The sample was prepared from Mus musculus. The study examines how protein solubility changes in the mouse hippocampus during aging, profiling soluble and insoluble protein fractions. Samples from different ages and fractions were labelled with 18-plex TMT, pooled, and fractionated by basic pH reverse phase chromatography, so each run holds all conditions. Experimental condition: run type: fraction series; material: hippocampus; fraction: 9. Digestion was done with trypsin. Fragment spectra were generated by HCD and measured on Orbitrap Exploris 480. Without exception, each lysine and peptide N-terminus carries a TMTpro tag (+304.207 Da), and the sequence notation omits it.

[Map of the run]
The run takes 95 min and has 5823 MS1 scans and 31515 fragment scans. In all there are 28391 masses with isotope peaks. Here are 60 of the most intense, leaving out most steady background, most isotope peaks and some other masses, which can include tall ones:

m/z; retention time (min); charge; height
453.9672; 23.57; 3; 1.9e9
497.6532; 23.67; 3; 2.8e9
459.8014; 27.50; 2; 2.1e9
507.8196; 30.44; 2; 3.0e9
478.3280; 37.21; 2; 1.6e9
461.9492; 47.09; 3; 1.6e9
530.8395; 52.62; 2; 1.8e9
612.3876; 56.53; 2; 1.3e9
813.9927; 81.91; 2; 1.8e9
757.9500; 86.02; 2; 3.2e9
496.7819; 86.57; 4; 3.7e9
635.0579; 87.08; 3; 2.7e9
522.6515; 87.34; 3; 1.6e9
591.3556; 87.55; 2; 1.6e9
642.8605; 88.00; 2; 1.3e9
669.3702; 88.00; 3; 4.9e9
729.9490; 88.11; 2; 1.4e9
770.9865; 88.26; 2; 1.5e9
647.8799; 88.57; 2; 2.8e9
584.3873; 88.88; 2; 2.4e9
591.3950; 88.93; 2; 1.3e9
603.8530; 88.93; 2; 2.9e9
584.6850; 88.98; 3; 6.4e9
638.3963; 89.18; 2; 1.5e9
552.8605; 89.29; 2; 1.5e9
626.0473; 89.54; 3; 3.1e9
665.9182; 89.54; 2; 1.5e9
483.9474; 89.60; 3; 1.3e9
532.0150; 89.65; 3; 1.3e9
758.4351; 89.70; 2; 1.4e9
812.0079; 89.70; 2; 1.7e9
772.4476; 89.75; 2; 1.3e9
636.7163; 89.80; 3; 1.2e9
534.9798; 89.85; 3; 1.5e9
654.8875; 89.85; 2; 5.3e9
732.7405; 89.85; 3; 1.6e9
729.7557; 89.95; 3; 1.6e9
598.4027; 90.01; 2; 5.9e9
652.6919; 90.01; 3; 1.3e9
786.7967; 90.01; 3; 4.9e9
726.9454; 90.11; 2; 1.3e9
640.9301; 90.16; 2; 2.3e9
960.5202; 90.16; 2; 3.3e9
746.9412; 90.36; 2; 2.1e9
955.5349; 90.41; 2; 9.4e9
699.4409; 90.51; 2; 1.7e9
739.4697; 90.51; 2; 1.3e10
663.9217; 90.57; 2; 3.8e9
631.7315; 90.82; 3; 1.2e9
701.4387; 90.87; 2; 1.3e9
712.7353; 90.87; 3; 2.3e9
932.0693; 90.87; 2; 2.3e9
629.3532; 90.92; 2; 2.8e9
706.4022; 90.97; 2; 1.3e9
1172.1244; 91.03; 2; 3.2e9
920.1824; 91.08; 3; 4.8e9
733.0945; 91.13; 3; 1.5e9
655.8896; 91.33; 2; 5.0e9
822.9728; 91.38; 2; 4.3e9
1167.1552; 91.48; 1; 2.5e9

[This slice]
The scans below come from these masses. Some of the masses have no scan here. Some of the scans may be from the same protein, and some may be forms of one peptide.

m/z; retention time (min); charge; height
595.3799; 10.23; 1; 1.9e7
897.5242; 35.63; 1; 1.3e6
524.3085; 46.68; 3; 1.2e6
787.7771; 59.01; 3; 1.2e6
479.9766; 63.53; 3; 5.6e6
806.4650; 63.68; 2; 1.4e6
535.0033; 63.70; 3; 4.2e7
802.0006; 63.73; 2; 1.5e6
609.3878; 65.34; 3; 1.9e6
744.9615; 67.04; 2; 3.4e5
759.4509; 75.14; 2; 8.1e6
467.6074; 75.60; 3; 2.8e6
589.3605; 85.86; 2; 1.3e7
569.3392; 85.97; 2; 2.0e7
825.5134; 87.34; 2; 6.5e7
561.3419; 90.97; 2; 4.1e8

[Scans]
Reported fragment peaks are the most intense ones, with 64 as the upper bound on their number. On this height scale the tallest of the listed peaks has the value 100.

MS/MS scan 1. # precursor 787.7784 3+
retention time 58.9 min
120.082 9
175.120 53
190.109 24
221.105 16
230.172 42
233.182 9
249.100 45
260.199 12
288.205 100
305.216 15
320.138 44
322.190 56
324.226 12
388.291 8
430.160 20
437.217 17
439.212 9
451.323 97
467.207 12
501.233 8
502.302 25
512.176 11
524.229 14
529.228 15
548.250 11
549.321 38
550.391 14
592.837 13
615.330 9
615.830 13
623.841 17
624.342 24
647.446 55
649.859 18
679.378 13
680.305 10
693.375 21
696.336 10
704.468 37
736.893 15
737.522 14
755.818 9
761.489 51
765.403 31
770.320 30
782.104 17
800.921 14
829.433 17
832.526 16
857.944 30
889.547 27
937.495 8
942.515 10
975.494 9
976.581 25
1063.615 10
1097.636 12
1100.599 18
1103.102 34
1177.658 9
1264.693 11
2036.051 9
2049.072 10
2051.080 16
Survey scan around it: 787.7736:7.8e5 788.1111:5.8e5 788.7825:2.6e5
Peak identities: 451.323 -> y1 +K | 550.391 -> y2 +V | 647.446 -> y3 +P | 324.226 -> y3++ | 704.468 -> y4 +G | 761.489 -> y5 +G | 832.526 -> y6 +A | 889.547 -> y7 +G | 976.581 -> y8 +S | 1063.615 -> y9 +S | 1177.658 -> y10 +N | 1264.693 -> y11 +S | 737.522 -> b1 +K | 1097.636 -> b4 +MND | 549.321 -> b4++ | 592.837 -> b5++ +S | 649.859 -> b6++ +N | 693.375 -> b7++ +S | 736.893 -> b8++ +S | 765.403 -> b9++ +G | 800.921 -> b10++ +A | 829.433 -> b11++ +G | 857.944 -> b12++ +G | 623.841 -> y11-H2O++ | 782.104 -> parent-NH3+++ | 305.216 -> intact tag | 624.342 -> y11-H2O++ isotope
Potential peptides: {"KMNDSNSSGAGGPVK": "99%"}

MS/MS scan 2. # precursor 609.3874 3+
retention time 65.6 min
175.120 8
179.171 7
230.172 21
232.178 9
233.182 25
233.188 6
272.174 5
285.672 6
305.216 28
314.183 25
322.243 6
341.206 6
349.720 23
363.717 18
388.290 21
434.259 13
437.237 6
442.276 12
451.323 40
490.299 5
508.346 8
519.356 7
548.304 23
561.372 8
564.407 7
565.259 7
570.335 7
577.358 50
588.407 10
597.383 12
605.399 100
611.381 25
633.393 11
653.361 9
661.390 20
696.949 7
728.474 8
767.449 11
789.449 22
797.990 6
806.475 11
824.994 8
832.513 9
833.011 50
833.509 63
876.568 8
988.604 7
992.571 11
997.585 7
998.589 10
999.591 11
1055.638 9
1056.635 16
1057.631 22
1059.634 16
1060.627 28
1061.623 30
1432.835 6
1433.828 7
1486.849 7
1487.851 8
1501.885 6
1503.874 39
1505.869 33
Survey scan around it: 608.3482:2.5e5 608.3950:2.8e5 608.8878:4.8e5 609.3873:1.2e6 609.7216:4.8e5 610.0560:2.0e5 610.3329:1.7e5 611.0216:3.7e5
Peak identities: 451.323 -> y1 +K | 508.346 -> y2 +G | 605.399 -> y3 +P | 519.356 -> y4++ +K | 696.949 -> y7++ +NIQ | 434.259 -> b1 +E | 548.304 -> b2 +N | 661.390 -> b3 +I | 789.449 -> b4 +Q | 611.381 -> b5++ +K | 633.393 -> a3 | 305.216 -> intact tag
Potential peptides: {"ENIQKPGK": "99%"}

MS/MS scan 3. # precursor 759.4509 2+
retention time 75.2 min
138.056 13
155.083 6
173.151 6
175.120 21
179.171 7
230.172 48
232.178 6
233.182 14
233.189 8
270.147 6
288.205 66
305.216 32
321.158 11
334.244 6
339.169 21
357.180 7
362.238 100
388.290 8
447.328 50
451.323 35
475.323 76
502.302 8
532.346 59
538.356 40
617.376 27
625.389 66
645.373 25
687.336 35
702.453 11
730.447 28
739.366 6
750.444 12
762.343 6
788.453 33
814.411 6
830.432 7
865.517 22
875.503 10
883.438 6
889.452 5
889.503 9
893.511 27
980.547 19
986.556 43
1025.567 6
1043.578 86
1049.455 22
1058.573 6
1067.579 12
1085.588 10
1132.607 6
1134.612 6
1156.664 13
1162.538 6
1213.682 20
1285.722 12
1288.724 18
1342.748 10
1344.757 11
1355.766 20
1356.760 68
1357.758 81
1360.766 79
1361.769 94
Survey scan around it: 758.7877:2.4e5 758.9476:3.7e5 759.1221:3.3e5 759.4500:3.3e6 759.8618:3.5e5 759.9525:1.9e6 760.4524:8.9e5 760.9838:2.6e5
Peak identities: 451.323 -> y1 +K | 538.356 -> y2 +S | 625.389 -> y3 +S | 788.453 -> y4 +Y | 889.503 -> y5 +T | 986.556 -> y6 +P | 1043.578 -> y7 +G | 1156.664 -> y8 +I | 362.238 -> b1 +G | 475.323 -> b2 +I | 532.346 -> b3 +G | 730.447 -> b5 +PT | 893.511 -> b6 +Y | 980.547 -> b7 +S | 1067.579 -> b8 +S | 1025.567 -> y7-H2O | 875.503 -> b6-H2O | 334.244 -> a1 | 447.328 -> a2 | 702.453 -> a5 | 865.517 -> a6 | 750.444 -> parent-H2O++ | 155.083 -> internal GP | 305.216 -> intact tag
Potential peptides: {"GIGPTYSSK": "99%"}

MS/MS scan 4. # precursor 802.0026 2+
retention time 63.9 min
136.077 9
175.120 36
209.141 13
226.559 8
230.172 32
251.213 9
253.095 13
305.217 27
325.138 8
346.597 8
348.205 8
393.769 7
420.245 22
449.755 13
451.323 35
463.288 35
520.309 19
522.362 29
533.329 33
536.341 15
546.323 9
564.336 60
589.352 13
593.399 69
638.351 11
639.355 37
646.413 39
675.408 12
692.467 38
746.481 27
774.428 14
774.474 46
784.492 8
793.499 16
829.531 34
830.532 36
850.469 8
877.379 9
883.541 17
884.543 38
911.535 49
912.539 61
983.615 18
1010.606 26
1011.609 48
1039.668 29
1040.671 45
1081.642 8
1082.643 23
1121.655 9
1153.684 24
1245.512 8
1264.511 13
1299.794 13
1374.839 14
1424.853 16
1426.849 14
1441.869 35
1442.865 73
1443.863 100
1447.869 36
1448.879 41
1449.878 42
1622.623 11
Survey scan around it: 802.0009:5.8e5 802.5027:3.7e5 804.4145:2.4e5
Peak identities: 451.323 -> y1 +K | 522.362 -> y2 +A | 593.399 -> y3 +A | 692.467 -> y4 +V | 829.531 -> y5 +H | 1039.668 -> y7 +PL | 463.288 -> b2 +GT | 564.336 -> b3 +T | 774.474 -> b5 +PL | 911.535 -> b6 +H | 1010.606 -> b7 +V | 1081.642 -> b8 +A | 546.323 -> b3-H2O | 536.341 -> a3 | 746.481 -> a5 | 883.541 -> a6 | 348.205 -> internal PLH | 589.352 -> internal PLHVAA | 305.217 -> intact tag | 830.532 -> y5 isotope
Potential peptides: {"GTTPLHVAAK": "99%"}

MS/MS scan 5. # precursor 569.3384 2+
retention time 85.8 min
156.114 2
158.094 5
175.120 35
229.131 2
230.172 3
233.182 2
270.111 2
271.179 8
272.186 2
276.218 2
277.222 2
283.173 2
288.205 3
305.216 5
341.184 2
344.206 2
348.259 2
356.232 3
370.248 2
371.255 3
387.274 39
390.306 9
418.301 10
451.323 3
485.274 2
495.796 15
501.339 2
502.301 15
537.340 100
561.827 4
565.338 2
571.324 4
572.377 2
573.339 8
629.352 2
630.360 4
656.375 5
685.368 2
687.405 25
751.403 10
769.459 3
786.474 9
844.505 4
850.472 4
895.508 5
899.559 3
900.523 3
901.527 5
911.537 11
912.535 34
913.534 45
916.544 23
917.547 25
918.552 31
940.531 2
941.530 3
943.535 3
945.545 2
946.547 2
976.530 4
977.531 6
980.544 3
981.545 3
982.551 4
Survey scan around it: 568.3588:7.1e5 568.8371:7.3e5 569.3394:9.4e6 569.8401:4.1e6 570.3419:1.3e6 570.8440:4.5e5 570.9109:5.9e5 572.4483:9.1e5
Peak identities: 175.120 -> y1 +R | 288.205 -> y2 +L | 387.274 -> y3 +V | 502.301 -> y4 +D | 573.339 -> y5 +A | 418.301 -> b1 +L | 565.338 -> b2 +M(+15.99) | 751.403 -> b4 +AD | 850.472 -> b5 +V | 158.094 -> y1-NH3 | 271.179 -> y2-NH3 | 370.248 -> y3-NH3 | 485.274 -> y4-NH3 | 656.375 -> y6-CH4SO | 501.339 -> b2-CH4SO | 572.377 -> b3-CH4SO | 687.405 -> b4-CH4SO | 786.474 -> b5-CH4SO | 899.559 -> b6-CH4SO | 945.545 -> b6-H2O | 390.306 -> a1 | 537.340 -> a2 | 305.216 -> intact tag | 946.547 -> b6-H2O isotope
Potential peptides: {"LM(+15.99)ADVLR": "99%"}

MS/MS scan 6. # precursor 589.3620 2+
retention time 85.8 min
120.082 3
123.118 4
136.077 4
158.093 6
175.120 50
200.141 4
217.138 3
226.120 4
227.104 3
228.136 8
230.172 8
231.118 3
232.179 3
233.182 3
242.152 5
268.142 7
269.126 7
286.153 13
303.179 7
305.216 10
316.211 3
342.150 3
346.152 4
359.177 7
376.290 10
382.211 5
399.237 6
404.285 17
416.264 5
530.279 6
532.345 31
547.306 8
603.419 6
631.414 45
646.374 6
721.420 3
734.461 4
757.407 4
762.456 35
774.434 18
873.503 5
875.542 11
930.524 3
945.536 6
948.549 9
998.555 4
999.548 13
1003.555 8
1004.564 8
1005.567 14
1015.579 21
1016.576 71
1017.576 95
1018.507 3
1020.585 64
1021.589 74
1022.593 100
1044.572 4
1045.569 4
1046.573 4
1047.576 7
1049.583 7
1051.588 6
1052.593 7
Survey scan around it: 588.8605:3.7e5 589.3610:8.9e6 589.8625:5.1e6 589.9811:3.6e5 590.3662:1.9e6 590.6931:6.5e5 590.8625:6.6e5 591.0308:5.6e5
Peak identities: 175.120 -> y1 +R | 303.179 -> y2 +Q | 416.264 -> y3 +L | 547.306 -> y4 +M | 646.374 -> y5 +V | 774.434 -> y6 +Q | 404.285 -> b1 +V | 532.345 -> b2 +Q | 631.414 -> b3 +V | 762.456 -> b4 +M | 875.542 -> b5 +L | 158.093 -> y1-NH3 | 286.153 -> y2-NH3 | 399.237 -> y3-NH3 | 530.279 -> y4-NH3 | 757.407 -> y6-NH3 | 376.290 -> a1 | 603.419 -> a3 | 734.461 -> a4 | 359.177 -> internal QVM | 305.216 -> intact tag
Potential peptides: {"VQVMLQR": "99%"}

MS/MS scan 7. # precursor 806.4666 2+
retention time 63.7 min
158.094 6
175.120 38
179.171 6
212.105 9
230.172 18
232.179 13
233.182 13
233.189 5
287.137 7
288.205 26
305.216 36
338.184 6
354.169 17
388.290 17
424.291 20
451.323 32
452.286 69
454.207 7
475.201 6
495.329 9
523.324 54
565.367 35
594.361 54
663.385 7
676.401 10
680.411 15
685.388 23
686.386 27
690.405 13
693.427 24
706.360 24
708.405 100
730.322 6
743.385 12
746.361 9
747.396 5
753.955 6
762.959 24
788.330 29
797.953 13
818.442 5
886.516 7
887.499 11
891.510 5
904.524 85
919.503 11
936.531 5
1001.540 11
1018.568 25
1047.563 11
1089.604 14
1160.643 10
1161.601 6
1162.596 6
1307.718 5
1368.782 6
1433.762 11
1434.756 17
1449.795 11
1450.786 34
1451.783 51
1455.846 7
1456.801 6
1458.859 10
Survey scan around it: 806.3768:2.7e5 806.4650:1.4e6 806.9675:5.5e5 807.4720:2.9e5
Peak identities: 451.323 -> y1 +K | 565.367 -> y2 +N | 693.427 -> y3 +Q | 904.524 -> y5 +PN | 1018.568 -> y6 +N | 1089.604 -> y7 +A | 1160.643 -> y8 +A | 452.286 -> b1 +F | 523.324 -> b2 +A | 594.361 -> b3 +A | 708.405 -> b4 +N | 919.503 -> b6 +PN | 1047.563 -> b7 +Q | 1161.601 -> b8 +N | 676.401 -> y3-NH3 | 887.499 -> y5-NH3 | 1001.540 -> y6-NH3 | 424.291 -> a1 | 495.329 -> a2 | 680.411 -> a4 | 891.510 -> a6 | 797.953 -> parent-NH3++ | 212.105 -> internal NP | 454.207 -> internal NPNQ | 305.216 -> intact tag | 1162.596 -> b8 isotope
Potential peptides: {"FAANPNQNK": "99%"}

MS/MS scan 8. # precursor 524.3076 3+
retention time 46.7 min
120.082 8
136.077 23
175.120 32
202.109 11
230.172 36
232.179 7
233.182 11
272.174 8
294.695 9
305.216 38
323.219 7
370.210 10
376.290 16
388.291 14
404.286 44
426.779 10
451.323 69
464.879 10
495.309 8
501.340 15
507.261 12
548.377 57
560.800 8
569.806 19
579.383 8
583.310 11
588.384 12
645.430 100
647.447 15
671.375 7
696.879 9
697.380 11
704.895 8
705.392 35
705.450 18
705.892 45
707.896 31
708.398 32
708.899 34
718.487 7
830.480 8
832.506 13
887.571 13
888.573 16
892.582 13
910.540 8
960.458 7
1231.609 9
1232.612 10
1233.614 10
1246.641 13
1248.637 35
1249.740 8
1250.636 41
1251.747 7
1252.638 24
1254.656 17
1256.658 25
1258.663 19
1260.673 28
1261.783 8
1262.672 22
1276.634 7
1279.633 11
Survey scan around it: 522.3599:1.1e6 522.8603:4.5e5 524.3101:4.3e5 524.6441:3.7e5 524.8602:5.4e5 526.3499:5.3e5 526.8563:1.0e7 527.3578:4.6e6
Peak identities: 451.323 -> y1 +K | 588.384 -> y2 +H | 294.695 -> y2++ | 832.506 -> y4 +PF | 583.310 -> b2 +YD | 370.210 -> b3++ +R | 560.800 -> b6++ +PFH | 120.082 -> imm(F) | 136.077 -> imm(Y) | 305.216 -> intact tag
Potential peptides: {"YDRPFHK": "85%"}

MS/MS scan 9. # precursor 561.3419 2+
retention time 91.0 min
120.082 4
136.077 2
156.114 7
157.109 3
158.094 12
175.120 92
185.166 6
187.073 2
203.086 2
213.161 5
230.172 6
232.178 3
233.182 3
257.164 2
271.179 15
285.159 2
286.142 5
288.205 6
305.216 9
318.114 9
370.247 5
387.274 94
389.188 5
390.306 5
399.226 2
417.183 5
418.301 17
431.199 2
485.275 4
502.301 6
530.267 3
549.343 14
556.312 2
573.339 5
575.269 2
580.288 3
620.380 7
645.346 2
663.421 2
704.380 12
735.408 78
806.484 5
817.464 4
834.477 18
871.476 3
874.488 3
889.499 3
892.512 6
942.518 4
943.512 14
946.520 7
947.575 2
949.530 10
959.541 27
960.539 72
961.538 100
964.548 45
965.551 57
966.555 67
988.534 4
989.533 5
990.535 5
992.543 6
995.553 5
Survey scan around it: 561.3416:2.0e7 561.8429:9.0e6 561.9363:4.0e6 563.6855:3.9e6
Relative to scan 5, the neutral mass is about 15.99 Da lighter. The peaks in common include scan 5's b1, y1, y2, y3, y4 and y5. Moved by the same mass: that scan's b2 to 549.343, b4 to 735.408, b5 to 834.477.
Peak identities: 175.120 -> y1 +R | 288.205 -> y2 +L | 387.274 -> y3 +V | 502.301 -> y4 +D | 573.339 -> y5 +A | 704.380 -> y6 +M | 418.301 -> b1 +L | 549.343 -> b2 +M | 620.380 -> b3 +A | 735.408 -> b4 +D | 834.477 -> b5 +V | 157.109 -> y1-H2O | 158.094 -> y1-NH3 | 271.179 -> y2-NH3 | 370.247 -> y3-NH3 | 485.275 -> y4-NH3 | 556.312 -> y5-NH3 | 390.306 -> a1 | 806.484 -> a5 | 185.166 -> internal VL-CO | 187.073 -> internal AD | 203.086 -> internal MA | 213.161 -> internal VL | 286.142 -> internal ADV | 318.114 -> internal MAD | 399.226 -> internal ADVL | 417.183 -> internal MADV | 305.216 -> intact tag
Potential peptides: {"LMADVLR": "99%"}

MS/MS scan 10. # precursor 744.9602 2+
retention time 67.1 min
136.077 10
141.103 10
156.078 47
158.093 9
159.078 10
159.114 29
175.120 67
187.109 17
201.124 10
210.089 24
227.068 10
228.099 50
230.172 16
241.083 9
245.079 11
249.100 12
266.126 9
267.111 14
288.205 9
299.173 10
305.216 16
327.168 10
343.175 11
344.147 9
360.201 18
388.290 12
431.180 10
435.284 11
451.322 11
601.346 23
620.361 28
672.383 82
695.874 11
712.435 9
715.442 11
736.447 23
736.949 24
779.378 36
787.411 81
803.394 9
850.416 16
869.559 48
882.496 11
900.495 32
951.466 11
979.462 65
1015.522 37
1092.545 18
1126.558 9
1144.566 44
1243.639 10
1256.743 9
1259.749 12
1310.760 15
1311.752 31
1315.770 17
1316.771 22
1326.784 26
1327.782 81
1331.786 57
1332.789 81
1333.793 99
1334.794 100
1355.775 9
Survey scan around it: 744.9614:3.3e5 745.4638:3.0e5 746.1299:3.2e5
Peak identities: 175.120 -> y1 +R | 869.559 -> y4 +YVK | 435.284 -> y4++ | 620.361 -> b3 +SLD | 882.496 -> b5 +YV | 158.093 -> y1-NH3 | 736.447 -> parent-NH3++ | 136.077 -> imm(Y) | 305.216 -> intact tag | 736.949 -> parent-NH3++ isotope
Potential peptides: {"SLDYVKR": "80%"}

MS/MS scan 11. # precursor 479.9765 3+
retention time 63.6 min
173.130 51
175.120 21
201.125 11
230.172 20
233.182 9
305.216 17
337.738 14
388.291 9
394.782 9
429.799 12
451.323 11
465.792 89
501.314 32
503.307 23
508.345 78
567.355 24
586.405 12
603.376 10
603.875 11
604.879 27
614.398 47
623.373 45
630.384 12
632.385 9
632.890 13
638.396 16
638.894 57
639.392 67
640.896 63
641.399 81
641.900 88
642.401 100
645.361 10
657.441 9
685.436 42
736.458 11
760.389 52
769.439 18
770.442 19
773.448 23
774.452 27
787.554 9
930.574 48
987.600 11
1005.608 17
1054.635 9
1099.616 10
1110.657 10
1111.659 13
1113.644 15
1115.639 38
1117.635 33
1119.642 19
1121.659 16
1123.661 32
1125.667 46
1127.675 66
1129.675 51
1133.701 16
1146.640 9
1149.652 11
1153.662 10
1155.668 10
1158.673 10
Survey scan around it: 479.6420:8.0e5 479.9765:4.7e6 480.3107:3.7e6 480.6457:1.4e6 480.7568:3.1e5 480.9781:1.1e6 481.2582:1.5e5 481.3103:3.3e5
Peak identities: 451.323 -> y1 +K | 508.345 -> y2 +G | 623.373 -> y3 +D | 736.458 -> y4 +L | 930.574 -> b6 | 465.792 -> b6++ | 987.600 -> b7 +G | 501.314 -> b2-NH3 | 614.398 -> b3-NH3 | 685.436 -> b4-NH3 | 305.216 -> intact tag
Potential peptides: {"RGIALDGK": "50%", "RGLALDGK": "50%"}

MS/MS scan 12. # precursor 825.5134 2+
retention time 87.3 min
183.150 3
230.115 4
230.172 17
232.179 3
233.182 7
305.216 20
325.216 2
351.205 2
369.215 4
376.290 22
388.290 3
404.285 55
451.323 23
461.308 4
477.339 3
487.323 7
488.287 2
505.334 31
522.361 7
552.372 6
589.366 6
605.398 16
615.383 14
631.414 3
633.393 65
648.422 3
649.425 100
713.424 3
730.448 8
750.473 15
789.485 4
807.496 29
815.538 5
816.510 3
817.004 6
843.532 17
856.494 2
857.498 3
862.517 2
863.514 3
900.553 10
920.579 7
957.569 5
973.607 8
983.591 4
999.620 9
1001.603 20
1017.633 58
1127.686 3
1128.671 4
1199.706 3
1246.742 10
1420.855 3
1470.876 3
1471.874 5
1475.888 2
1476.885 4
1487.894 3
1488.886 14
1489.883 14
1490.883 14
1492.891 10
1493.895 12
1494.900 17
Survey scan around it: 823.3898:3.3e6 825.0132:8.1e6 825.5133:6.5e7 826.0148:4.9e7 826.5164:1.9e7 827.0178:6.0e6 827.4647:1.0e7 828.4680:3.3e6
Peak identities: 451.323 -> y1 +K | 552.372 -> y2 +T | 649.425 -> y3 +P | 750.473 -> y4 +T | 807.496 -> y5 +G | 920.579 -> y6 +L | 1017.633 -> y7 +P | 1246.742 -> y9 +TQ | 404.285 -> b1 +V | 505.334 -> b2 +T | 633.393 -> b3 +Q | 730.448 -> b4 +P | 843.532 -> b5 +L | 900.553 -> b6 +G | 1001.603 -> b7 +T | 1199.706 -> b9 +PT | 631.414 -> y3-H2O | 789.485 -> y5-H2O | 999.620 -> y7-H2O | 1127.686 -> y8-H2O | 1128.671 -> y8-NH3 | 487.323 -> b2-H2O | 615.383 -> b3-H2O | 713.424 -> b4-NH3 | 983.591 -> b7-H2O | 376.290 -> a1 | 477.339 -> a2 | 605.398 -> a3 | 815.538 -> a5 | 973.607 -> a7 | 816.510 -> parent-H2O++ | 817.004 -> parent-NH3++ | 230.115 -> internal TQ | 369.215 -> internal PLGT | 305.216 -> intact tag
Potential peptides: {"VTQPLGTPTK": "99%"}

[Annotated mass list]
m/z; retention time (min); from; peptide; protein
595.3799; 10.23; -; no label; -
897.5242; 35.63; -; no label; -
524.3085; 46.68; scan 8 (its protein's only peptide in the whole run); YDRPFHK; Dock3 (or a close relative) (rests on one peptide)
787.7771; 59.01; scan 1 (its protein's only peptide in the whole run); KMNDSNSSGAGGPVK; Rab8b (rests on one peptide)
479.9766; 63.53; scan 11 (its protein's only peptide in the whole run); RGIALDGK (I or L uncertain); Sag (or a close relative) (rests on one peptide)
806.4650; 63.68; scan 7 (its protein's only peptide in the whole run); FAANPNQNK; Elavl1 (rests on one peptide)
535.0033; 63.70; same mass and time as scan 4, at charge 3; GTTPLHVAAK; Git1
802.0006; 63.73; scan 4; GTTPLHVAAK; Git1
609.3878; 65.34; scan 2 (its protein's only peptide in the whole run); ENIQKPGK; Lgals8 (rests on one peptide)
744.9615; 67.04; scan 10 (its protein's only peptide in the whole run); SLDYVKR (uncertain); Lancl2, if the peptide is right (rests on one peptide)
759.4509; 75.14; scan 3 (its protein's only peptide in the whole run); GIGPTYSSK; Adss1 (rests on one peptide)
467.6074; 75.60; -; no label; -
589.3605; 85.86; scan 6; VQVMLQR; Carmil2
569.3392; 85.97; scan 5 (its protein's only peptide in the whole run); LM(+15.99)ADVLR; Itpkb (rests on one peptide)
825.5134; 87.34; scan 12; VTQPLGTPTK; Nos1 (or a close relative)
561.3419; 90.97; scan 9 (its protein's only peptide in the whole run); LMADVLR; Itpkb (rests on one peptide)